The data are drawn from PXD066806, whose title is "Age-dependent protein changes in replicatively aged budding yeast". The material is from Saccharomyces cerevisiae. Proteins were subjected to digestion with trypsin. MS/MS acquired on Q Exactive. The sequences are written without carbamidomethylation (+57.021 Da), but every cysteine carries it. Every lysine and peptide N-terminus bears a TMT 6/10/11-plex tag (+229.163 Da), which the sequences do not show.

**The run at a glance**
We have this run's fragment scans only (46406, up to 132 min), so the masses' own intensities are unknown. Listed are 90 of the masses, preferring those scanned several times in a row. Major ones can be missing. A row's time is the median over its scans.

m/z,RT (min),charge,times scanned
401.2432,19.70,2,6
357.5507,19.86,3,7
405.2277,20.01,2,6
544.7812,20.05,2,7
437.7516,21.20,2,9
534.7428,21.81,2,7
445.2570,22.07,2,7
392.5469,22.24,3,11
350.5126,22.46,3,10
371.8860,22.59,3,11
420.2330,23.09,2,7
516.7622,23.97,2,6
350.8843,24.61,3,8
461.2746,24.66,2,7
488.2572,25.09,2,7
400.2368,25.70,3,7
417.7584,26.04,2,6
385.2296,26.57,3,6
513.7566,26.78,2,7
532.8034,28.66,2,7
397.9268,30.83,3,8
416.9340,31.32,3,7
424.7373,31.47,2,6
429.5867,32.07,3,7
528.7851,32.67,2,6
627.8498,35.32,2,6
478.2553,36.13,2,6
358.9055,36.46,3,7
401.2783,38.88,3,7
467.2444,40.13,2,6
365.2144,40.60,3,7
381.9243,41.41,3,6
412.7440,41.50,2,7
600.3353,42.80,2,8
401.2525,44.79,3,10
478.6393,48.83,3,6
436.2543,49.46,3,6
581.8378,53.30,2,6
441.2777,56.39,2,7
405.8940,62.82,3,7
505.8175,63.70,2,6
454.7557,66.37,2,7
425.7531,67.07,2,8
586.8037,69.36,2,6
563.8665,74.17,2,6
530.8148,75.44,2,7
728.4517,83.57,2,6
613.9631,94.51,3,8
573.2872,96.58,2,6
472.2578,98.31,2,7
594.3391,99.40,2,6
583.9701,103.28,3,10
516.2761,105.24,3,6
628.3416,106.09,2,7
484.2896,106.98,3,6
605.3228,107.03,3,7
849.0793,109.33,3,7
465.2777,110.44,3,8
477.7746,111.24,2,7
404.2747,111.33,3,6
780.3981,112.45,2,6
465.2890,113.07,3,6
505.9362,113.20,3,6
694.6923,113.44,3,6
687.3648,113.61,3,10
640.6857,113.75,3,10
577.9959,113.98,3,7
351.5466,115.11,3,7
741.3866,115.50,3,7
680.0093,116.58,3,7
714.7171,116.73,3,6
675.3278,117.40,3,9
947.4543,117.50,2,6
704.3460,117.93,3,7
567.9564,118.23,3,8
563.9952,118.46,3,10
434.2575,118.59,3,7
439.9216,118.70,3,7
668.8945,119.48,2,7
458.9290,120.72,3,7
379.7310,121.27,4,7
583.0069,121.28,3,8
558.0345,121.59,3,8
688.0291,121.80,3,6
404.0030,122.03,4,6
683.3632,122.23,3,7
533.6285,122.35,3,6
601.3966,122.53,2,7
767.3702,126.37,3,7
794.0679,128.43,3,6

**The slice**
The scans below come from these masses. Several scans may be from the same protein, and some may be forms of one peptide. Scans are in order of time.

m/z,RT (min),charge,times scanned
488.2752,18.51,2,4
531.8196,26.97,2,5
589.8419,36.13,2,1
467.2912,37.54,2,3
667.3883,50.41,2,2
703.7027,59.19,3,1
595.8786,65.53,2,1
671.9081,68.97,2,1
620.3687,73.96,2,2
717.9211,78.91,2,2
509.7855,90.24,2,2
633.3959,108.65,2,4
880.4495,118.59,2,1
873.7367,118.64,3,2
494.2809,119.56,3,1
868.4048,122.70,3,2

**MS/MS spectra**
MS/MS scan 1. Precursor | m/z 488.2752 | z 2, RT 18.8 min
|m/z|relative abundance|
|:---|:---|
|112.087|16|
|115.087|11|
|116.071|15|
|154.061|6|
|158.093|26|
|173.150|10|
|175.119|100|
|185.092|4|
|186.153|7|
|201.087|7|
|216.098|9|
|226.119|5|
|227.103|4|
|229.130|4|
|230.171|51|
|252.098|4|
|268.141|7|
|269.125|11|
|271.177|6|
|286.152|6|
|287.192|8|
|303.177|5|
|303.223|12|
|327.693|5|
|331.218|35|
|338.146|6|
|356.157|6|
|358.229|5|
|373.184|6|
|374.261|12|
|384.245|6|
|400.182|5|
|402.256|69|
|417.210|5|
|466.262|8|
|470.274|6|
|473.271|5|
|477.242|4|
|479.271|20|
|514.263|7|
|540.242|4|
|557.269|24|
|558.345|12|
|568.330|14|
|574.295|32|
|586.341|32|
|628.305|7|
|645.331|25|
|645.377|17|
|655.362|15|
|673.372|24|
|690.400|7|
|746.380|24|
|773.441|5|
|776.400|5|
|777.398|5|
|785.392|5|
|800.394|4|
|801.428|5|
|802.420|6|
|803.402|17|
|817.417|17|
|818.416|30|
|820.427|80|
First choice: TAPSSQR
Est. probability: 99%
Assignments: 175.119 = y1; 402.256 = b2; 230.171 = cleaved tag; 331.218 = b1; 586.341 = b4; 574.295 = y5; 158.093 = y1-NH3; 645.331 = y6; 673.372 = b5; 557.269 = y5-NH3; 479.271 = precursor-H2O^2; 645.377 = a5; 112.087 = imm R-NH3; 655.362 = b5-H2O; 568.330 = b4-H2O; 374.261 = a2; 303.223 = a1; 558.345 = a4; 216.098 = internal-SQ; 628.305 = y6-NH3; 286.152 = y2-NH3; 384.245 = b2-H2O; 373.184 = y3-NH3; 303.177 = y2; 801.428 = b6; 400.182 = internal-PSSQ; 773.441 = a6; 477.242 = y4; 185.092 = internal-PS

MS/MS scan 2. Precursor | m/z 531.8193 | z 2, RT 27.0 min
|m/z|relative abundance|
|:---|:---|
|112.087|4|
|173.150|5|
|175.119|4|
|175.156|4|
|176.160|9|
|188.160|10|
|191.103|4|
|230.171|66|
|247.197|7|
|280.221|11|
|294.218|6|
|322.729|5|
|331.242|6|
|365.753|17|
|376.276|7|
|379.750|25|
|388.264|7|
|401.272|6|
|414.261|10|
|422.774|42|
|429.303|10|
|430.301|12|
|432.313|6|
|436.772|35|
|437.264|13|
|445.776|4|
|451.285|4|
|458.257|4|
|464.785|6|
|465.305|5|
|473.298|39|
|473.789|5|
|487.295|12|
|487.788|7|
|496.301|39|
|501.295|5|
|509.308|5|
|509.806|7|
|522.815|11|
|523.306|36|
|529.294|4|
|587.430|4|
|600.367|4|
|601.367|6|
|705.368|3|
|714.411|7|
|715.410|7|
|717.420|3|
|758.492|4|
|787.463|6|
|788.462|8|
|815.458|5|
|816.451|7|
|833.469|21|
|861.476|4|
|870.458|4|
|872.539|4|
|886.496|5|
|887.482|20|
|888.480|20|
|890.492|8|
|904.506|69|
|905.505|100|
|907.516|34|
First choice: GGNAGTK
Est. probability: 90%
Assignments: 230.171 = cleaved tag; 523.306 = precursor-NH3^2; 522.815 = precursor-H2O^2; 376.276 = y1; 501.295 = a4; 458.257 = b3; 529.294 = b4

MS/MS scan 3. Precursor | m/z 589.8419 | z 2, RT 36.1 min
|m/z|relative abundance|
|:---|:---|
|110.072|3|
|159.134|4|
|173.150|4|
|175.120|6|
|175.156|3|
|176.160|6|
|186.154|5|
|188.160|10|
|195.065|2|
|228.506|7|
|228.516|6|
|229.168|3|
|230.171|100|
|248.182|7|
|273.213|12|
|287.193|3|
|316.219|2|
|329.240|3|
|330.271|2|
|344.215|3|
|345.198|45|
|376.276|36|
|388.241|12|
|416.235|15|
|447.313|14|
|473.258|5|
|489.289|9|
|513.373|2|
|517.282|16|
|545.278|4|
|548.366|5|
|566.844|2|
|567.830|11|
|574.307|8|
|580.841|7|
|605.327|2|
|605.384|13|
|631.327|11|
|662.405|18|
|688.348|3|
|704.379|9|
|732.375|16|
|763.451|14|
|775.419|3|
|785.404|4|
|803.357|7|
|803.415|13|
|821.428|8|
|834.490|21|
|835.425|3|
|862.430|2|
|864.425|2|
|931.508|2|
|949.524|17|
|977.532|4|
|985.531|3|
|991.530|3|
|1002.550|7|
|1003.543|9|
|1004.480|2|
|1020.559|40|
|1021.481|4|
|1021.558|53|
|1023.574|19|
First choice: DATGGTAK
Est. probability: 99%
Assignments: 230.171 = cleaved tag; 345.198 = b1; 376.276 = y1; 834.490 = y7; 662.405 = y5; 732.375 = b6; 517.282 = b3; 416.235 = b2; 447.313 = y2; 763.451 = y6; 803.415 = b7; 605.384 = y4; 388.241 = a2; 631.327 = b5; 704.379 = a6; 489.289 = a3; 574.307 = b4; 580.841 = precursor-H2O^2; 548.366 = y3; 785.404 = b7-H2O; 775.419 = a7

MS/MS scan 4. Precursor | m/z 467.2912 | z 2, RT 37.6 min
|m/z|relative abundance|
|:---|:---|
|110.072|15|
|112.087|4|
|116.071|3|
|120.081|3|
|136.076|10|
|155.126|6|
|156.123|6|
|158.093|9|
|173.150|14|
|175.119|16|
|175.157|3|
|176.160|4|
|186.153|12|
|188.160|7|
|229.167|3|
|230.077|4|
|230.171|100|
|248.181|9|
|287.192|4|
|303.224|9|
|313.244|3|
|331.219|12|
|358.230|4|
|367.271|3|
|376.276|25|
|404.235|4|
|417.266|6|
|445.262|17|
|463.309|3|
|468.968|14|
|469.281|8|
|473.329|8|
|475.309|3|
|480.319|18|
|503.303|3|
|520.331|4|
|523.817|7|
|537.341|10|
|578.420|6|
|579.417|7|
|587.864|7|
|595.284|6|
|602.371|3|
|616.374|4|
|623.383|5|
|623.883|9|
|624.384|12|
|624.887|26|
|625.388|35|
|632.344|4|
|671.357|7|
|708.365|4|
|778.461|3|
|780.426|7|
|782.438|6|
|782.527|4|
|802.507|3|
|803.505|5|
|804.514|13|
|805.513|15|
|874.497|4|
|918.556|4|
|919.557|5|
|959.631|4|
First choice: not identified

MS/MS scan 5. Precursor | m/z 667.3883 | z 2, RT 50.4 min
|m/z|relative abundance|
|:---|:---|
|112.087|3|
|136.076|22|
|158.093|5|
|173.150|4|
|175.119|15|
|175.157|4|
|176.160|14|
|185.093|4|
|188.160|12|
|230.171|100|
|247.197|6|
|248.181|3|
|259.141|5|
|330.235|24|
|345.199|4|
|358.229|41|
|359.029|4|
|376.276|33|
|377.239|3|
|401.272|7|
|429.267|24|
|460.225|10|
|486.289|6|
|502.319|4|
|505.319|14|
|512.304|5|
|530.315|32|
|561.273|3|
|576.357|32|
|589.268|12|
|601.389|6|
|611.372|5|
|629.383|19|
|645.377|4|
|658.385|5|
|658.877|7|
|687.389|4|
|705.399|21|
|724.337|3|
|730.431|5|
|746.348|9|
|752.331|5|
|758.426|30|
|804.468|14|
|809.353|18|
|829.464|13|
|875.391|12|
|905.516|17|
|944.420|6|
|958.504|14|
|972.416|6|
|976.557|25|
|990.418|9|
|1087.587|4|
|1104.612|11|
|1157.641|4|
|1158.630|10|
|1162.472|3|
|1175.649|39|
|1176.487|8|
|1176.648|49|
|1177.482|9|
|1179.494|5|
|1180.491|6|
First choice: QATVEAEK
Est. probability: 99%
Assignments: 230.171 = cleaved tag; 358.229 = b1; 376.276 = y1; 576.357 = y3; 530.315 = b3; 758.426 = b5; 976.557 = y7; 429.267 = b2; 330.235 = a1; 705.399 = y4; 629.383 = b4; 905.516 = y6; 804.468 = y5; 958.504 = b7; 505.319 = y2; 829.464 = b6; 658.877 = precursor-NH3^2; 401.272 = a2; 601.389 = a4; 512.304 = b3-H2O; 730.431 = a5; 658.385 = precursor-H2O^2; 611.372 = b4-H2O; 502.319 = a3; 687.389 = y4-H2O

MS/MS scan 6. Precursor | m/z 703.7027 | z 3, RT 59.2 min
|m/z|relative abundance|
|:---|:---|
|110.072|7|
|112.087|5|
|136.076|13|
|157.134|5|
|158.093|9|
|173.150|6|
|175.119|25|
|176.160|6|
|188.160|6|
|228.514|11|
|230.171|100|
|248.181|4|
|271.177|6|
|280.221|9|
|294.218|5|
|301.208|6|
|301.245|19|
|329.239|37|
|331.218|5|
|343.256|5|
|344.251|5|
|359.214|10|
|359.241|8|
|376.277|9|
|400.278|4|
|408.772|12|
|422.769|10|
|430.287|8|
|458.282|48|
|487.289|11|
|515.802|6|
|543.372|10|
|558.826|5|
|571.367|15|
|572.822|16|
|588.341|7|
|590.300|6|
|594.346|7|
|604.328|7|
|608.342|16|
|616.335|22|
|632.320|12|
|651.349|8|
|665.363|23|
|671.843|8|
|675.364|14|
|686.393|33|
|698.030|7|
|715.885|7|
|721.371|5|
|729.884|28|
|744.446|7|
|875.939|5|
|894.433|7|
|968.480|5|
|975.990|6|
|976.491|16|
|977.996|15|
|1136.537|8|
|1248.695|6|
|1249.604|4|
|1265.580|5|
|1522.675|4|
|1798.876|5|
First choice: KQEEGNANEYEALR
Est. probability: 99%
Assignments: 230.171 = cleaved tag; 729.884 = b9^2; 175.119 = y1; 665.363 = b8^2; 572.822 = b6^2; 608.342 = b7^2; 136.076 = imm Y; 487.289 = b4^2; 422.769 = b3^2; 158.093 = y1-NH3; 1136.537 = y10; 359.241 = y3; 651.349 = y5; 894.433 = y7; 698.030 = precursor-NH3^3; 271.177 = y2-NH3; 515.802 = b5^2; 721.371 = b9-NH3^2; 875.939 = b11^2; 1265.580 = y11; 112.087 = imm R-NH3; 294.218 = b1^2; 1522.675 = y13

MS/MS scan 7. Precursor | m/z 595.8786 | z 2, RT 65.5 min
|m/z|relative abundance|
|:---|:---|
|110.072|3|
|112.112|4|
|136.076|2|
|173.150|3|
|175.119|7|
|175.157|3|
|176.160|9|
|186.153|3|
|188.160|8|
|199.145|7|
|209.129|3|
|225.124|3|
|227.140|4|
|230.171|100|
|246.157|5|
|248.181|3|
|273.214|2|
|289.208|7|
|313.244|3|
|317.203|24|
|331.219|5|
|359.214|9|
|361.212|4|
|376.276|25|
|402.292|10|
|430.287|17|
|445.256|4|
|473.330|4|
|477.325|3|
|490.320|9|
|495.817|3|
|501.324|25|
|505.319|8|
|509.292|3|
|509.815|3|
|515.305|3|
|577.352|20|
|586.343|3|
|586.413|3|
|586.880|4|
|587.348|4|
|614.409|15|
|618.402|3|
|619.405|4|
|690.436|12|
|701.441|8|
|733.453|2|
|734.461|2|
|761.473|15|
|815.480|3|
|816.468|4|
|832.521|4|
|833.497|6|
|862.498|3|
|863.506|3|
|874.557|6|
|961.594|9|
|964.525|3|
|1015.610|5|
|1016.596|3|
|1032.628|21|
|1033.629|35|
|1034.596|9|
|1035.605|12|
First choice: SIALSNK
Est. probability: 99%
Assignments: 230.171 = cleaved tag; 376.276 = y1; 501.324 = b3; 317.203 = b1; 577.352 = y3; 430.287 = b2; 761.473 = y5; 614.409 = b4; 690.436 = y4; 402.292 = a2; 490.320 = y2; 701.441 = b5; 289.208 = a1; 874.557 = y6; 586.880 = precursor-H2O^2; 473.330 = a3; 815.480 = b6; 586.413 = a4

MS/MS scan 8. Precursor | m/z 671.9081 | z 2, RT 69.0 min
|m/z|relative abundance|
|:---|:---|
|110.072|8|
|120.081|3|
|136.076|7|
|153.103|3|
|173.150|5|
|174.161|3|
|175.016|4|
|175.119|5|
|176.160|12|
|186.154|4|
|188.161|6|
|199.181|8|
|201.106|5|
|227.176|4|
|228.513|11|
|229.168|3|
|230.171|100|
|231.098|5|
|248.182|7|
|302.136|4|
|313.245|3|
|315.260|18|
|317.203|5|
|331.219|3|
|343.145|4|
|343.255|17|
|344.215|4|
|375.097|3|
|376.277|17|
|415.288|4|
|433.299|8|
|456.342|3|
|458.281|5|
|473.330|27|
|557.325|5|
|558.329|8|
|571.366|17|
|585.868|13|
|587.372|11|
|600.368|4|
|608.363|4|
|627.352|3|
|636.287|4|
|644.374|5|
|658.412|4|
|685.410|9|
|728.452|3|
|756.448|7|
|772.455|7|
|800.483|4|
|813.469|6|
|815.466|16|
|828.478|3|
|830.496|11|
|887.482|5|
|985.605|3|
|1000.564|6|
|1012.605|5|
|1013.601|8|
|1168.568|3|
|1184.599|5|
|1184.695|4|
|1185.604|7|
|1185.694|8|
First choice: IIDNAGKPG
Est. probability: 99%
Assignments: 230.171 = cleaved tag; 315.260 = a1; 343.255 = b1; 571.366 = b3; 585.868 = b7^2; 587.372 = y4; 685.410 = b4; 756.448 = b5; 772.455 = y6; 813.469 = b6; 1000.564 = y8; 887.482 = y7; 658.412 = y5; 600.368 = internal-NAGK; 456.342 = b2; 728.452 = a5

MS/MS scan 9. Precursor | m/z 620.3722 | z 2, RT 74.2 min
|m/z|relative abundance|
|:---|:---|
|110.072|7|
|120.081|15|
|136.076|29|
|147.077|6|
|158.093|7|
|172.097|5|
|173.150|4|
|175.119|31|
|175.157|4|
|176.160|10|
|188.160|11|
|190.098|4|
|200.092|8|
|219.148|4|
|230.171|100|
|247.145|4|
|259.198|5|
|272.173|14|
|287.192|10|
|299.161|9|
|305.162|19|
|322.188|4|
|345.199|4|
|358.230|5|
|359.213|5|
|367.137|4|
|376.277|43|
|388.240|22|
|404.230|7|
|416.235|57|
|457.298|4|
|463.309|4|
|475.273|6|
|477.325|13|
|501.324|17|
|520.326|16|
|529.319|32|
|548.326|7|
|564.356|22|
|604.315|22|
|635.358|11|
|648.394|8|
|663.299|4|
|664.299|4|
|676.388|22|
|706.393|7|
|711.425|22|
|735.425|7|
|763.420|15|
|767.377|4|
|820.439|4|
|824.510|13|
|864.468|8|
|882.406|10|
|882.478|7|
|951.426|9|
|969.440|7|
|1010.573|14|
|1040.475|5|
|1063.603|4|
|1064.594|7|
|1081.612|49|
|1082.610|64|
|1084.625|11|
First choice: GEIFSTK
Est. probability: 90%
Lower-ranked matches: GELFSTK 5%
Mass alone cannot separate the I and L versions.
Assignments, assuming the first: 230.171 = cleaved tag; 416.235 = b2; 376.277 = y1; 529.319 = b3; 564.356 = y3; 711.425 = y4; 676.388 = b4; 388.240 = a2; 501.324 = a3; 120.081 = imm F; 763.420 = b5; 824.510 = y5; 477.325 = y2; 287.192 = b1; 864.468 = b6; 648.394 = a4; 735.425 = a5; 259.198 = a1

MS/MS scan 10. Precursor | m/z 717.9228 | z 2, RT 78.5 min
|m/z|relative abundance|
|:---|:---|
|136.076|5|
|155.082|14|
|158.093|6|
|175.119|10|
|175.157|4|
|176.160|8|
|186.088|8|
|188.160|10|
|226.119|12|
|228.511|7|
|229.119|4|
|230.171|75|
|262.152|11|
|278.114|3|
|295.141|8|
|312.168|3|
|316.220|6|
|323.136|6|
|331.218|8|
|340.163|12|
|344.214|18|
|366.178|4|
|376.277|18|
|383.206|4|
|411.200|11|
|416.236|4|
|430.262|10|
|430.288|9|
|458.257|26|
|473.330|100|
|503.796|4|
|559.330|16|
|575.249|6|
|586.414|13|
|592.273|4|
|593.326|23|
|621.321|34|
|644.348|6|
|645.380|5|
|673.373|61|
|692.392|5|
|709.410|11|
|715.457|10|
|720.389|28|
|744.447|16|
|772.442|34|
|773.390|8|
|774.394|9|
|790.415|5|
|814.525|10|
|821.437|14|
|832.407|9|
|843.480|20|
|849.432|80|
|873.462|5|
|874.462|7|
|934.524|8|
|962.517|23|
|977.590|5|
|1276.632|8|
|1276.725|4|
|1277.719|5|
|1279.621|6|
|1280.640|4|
First choice: NNYVEIPK
Est. probability: 99%
Assignments: 473.330 = y2; 849.432 = b5; 230.171 = cleaved tag; 621.321 = b3; 720.389 = b4; 458.257 = b2; 593.326 = a3; 962.517 = b6; 344.214 = b1; 376.277 = y1; 821.437 = a5; 586.414 = y3; 709.410 = precursor-NH3^2; 430.262 = a2; 814.525 = y5; 715.457 = y4; 832.407 = b5-NH3; 934.524 = a6; 316.220 = a1; 692.392 = a4; 136.076 = imm Y; 977.590 = y6; 229.119 = internal-VE; 278.114 = internal-NY

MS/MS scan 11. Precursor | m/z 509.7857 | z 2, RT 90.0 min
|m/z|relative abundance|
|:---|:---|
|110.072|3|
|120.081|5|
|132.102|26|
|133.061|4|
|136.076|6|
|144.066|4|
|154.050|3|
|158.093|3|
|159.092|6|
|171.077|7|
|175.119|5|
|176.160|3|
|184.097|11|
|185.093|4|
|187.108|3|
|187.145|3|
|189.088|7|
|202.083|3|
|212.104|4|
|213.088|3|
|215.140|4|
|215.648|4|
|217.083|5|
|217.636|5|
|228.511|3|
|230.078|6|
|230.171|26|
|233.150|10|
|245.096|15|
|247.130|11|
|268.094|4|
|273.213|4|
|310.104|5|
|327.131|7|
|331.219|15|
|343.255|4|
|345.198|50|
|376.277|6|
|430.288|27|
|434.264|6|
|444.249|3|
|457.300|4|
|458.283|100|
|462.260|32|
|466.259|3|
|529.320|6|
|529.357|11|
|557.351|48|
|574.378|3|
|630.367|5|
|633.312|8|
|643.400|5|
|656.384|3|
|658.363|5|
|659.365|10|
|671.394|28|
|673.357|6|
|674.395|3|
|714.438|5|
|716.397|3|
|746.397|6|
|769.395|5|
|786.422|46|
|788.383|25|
First choice: DIVNDTL
Est. probability: 99%
Assignments: 458.283 = b2; 345.198 = b1; 557.351 = b3; 786.422 = b5; 671.394 = b4; 430.288 = a2; 132.102 = y1; 230.171 = cleaved tag; 529.357 = a3; 233.150 = y2; 189.088 = internal-DT-CO; 230.078 = internal-ND; 643.400 = a4; 769.395 = b5-NH3; 217.083 = internal-DT; 215.140 = y2-H2O; 202.083 = internal-ND-CO

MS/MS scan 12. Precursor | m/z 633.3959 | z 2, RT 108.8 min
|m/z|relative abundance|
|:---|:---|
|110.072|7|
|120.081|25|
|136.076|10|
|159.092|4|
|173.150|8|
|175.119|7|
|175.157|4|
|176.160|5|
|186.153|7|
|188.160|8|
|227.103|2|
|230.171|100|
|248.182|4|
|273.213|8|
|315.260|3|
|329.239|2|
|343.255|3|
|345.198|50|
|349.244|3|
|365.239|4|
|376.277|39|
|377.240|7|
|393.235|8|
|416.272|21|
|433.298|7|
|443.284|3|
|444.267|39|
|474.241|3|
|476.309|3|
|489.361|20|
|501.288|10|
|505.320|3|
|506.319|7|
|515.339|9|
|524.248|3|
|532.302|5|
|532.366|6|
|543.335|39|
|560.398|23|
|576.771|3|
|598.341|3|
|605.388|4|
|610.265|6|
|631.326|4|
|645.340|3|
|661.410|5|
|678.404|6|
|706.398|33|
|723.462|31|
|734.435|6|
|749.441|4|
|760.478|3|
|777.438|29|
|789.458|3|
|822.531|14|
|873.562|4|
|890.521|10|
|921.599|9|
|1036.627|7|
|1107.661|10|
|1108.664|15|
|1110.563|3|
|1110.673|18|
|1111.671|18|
First choice: YLVEVGK
Est. probability: 98%
Assignments: 230.171 = cleaved tag; 376.277 = y1; 416.272 = y2-NH3; 890.521 = b6; 136.076 = imm Y; 515.339 = y3-NH3; 393.235 = b1; 506.319 = b2; 433.298 = y2; 734.435 = b4; 532.366 = y3; 661.410 = y4; 365.239 = a1; 605.388 = b3; 873.562 = y6; 760.478 = y5

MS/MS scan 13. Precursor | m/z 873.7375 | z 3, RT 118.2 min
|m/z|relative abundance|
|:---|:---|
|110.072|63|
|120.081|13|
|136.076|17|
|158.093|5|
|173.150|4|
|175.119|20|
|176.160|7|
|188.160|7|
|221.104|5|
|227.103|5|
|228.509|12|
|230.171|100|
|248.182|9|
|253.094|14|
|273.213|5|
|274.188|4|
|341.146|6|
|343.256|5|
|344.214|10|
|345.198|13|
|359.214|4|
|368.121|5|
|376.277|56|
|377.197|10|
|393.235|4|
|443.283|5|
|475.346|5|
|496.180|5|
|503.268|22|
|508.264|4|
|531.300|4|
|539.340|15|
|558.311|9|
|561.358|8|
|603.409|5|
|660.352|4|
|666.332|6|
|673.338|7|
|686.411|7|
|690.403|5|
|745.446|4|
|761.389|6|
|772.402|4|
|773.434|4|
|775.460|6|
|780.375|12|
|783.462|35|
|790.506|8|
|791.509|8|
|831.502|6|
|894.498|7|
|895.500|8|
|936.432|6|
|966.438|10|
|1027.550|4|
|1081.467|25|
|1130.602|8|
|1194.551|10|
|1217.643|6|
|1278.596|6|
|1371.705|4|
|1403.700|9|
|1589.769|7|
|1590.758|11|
First choice: GTDYNADDLM(+15.99)HDDQPFYK
Est. probability: 95%
Assignments: 230.171 = cleaved tag; 110.072 = imm H; 376.277 = y1; 783.462 = y4; 1081.467 = b8; 503.268 = b3; 136.076 = imm Y; 539.340 = y2; 253.094 = internal-HD; 120.081 = imm F; 780.375 = b5; 966.438 = b7; 1194.551 = b9; 894.498 = y5-NH3; 686.411 = y3; 341.146 = internal-DQP; 666.332 = b4; 496.180 = internal-HDDQ; 368.121 = internal-HDD

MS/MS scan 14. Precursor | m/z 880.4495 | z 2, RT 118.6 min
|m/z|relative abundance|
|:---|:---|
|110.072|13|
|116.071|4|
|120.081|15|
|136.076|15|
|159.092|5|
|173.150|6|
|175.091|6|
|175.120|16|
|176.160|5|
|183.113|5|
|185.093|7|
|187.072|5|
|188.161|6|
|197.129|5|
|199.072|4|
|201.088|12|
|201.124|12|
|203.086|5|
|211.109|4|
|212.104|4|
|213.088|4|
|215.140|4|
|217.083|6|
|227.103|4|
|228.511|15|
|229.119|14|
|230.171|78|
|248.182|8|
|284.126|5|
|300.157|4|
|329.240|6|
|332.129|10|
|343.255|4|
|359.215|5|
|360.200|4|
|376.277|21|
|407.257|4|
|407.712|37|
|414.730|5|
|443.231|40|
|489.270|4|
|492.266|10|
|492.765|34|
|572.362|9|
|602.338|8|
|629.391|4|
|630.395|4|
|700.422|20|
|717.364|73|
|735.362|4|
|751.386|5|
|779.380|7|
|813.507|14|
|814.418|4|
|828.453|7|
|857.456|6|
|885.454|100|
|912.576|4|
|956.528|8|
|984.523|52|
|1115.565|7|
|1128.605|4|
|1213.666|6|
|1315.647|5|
First choice: VSADDPAVMAEVEVV
Est. probability: 98%
Assignments: 885.454 = b7; 230.171 = cleaved tag; 717.364 = b5; 984.523 = b8; 332.129 = internal-MAE; 602.338 = b4; 956.528 = a8; 1115.565 = b9; 857.456 = a7; 329.240 = b1; 1315.647 = b11; 284.126 = internal-DPA; 300.157 = internal-AEV; 814.418 = b6

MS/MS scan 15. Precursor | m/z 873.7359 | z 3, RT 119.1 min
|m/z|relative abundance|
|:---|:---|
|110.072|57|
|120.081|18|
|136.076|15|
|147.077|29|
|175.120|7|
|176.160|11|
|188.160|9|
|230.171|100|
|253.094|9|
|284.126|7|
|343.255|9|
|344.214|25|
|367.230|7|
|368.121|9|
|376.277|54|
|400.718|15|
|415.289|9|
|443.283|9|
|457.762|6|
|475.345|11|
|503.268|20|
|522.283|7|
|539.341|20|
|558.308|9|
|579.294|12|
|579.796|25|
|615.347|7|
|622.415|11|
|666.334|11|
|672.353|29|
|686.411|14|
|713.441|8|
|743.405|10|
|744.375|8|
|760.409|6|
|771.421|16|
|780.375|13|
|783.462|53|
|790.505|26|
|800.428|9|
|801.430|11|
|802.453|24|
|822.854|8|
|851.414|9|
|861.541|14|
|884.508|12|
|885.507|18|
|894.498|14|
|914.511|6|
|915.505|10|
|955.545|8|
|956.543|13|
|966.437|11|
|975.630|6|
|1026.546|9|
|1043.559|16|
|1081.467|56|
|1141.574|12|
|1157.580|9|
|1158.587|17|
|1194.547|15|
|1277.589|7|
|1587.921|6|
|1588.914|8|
Same precursor as scan 13. Shared peaks include scan 13's b5, b7, b8, b9, y1, y2, y3 and y4.
First choice: GTDYNADDLM(+15.99)HDDQPFYK
Est. probability: 95%
Assignments: 230.171 = cleaved tag; 110.072 = imm H; 1081.467 = b8; 376.277 = y1; 783.462 = y4; 539.341 = y2; 503.268 = b3; 120.081 = imm F; 136.076 = imm Y; 1194.547 = b9; 686.411 = y3; 894.498 = y5-NH3; 780.375 = b5; 1141.574 = y7; 966.437 = b7; 666.334 = b4; 368.121 = internal-HDD; 1026.546 = y6; 851.414 = b6; 1277.589 = b10-CH4SO

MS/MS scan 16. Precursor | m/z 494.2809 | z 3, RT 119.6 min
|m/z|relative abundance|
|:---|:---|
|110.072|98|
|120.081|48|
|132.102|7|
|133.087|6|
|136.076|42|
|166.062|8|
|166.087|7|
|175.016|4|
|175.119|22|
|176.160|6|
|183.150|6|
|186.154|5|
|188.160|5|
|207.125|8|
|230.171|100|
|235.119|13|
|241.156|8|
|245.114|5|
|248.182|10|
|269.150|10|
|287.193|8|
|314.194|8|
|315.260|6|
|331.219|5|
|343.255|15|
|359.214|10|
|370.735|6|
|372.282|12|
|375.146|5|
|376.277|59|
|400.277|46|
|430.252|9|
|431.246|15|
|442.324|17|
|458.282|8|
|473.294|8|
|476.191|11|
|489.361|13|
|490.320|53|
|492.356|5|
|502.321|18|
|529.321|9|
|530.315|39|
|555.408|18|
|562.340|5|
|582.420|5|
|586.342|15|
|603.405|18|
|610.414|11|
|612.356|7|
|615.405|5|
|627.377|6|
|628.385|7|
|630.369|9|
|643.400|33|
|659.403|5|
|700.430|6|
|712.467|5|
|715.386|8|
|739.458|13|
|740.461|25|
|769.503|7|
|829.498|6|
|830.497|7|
First choice: no reliable match

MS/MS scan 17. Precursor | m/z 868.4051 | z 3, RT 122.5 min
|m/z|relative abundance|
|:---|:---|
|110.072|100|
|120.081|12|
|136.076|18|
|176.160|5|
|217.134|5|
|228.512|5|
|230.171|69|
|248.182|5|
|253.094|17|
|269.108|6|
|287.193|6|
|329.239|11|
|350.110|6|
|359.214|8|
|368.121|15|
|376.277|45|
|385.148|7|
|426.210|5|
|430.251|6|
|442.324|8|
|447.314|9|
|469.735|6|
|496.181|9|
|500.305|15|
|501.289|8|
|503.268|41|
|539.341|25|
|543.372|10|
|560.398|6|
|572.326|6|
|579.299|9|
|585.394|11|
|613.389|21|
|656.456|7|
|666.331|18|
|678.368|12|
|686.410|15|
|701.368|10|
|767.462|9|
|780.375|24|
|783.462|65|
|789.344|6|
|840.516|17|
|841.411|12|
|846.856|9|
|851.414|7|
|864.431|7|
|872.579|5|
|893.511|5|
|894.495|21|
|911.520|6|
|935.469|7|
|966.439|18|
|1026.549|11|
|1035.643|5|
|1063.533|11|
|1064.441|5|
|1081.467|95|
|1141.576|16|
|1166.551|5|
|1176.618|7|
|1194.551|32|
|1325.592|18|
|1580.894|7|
Relative to scan 15, the neutral mass is about 15.99 Da lighter. The peaks in common include scan 15's b8, b9, y1, y2, y3, y4, y6 and y7.
First choice: GTDYNADDLMHDDQPFYK
Est. probability: 99%
Assignments: 110.072 = imm H; 1081.467 = b8; 230.171 = cleaved tag; 783.462 = y4; 376.277 = y1; 503.268 = b3; 1194.551 = b9; 539.341 = y2; 780.375 = b5; 894.495 = y5-NH3; 966.439 = b7; 666.331 = b4; 136.076 = imm Y; 1325.592 = b10; 253.094 = internal-HD; 1141.576 = y7; 368.121 = internal-HDD; 686.410 = y3; 120.081 = imm F; 1026.549 = y6; 496.181 = internal-HDDQ; 846.856 = b13^2; 851.414 = b6; 269.108 = internal-MH; 287.193 = b1; 911.520 = y5; 789.344 = b12^2; 1064.441 = b8-NH3; 1166.551 = a9

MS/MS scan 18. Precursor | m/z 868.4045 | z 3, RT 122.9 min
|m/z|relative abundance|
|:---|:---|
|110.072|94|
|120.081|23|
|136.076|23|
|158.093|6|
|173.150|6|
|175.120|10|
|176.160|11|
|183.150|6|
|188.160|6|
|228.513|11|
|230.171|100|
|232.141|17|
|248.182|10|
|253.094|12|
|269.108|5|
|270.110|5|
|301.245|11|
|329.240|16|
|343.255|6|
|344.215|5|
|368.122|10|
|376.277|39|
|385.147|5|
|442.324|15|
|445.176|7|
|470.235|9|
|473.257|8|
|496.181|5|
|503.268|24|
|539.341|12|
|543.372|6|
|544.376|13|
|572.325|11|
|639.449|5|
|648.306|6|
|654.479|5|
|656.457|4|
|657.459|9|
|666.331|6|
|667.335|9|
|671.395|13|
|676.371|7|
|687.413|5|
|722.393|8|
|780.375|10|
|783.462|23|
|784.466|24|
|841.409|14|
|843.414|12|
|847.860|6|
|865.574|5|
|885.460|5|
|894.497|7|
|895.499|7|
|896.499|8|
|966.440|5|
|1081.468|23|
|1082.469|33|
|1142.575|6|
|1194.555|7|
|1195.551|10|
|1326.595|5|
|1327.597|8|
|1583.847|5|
The same precursor as scan 17 and at about the same time. The peaks in common include that scan's b4, b5, b7, b8, b9, y1, y2 and y4.
First choice: GTDYNADDLMHDDQPFYK
Est. probability: 99%
Assignments: 230.171 = cleaved tag; 110.072 = imm H; 376.277 = y1; 503.268 = b3; 136.076 = imm Y; 120.081 = imm F; 1081.468 = b8; 783.462 = y4; 539.341 = y2; 780.375 = b5; 368.122 = internal-HDD; 896.499 = y5-NH3 M+2; 895.499 = y5-NH3 M+1; 1194.555 = b9; 894.497 = y5-NH3; 666.331 = b4; 966.440 = b7; 496.181 = internal-HDDQ

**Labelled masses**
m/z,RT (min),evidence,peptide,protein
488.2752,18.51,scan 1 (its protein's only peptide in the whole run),TAPSSQR,RPL26A (rests on one peptide)
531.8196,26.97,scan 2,GGNAGTK,RTC3
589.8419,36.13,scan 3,DATGGTAK,ARG4
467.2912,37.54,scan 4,unlabelled,-
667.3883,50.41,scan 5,QATVEAEK,HXT4
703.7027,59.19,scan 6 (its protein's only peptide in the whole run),KQEEGNANEYEALR,OMS1 (rests on one peptide)
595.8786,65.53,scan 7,SIALSNK,HXT4
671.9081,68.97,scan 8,IIDNAGKPG,WTM1
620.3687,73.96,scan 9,GEIFSTK,HXT4 (or a close relative)
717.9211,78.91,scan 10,NNYVEIPK,HXT4
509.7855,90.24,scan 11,DIVNDTL,ARG4
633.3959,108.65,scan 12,YLVEVGK,HXT4 (or a close relative)
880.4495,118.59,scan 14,VSADDPAVMAEVEVV,HXT4
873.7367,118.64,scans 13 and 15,GTDYNADDLM(+15.99)HDDQPFYK,HXT4
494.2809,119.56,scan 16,unlabelled,-
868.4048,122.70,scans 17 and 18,GTDYNADDLMHDDQPFYK,HXT4

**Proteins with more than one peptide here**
- Scans 3 and 11: 2 peptides of Argininosuccinate lyase (ARG4, P04076). These scans cover residues 128-134 and 441-448 of its 463 residues.
- Scans 5, 7, 9, 10, 12, 13, 14, 15, 17 and 18: 7 peptides of Low-affinity glucose transporter HXT4 (HXT4, P32467). These scans cover residues 55-62, 268-274, 281-310, 318-324 and 553-570 of its 576 residues. 2 of the peptides could also come from a close relative.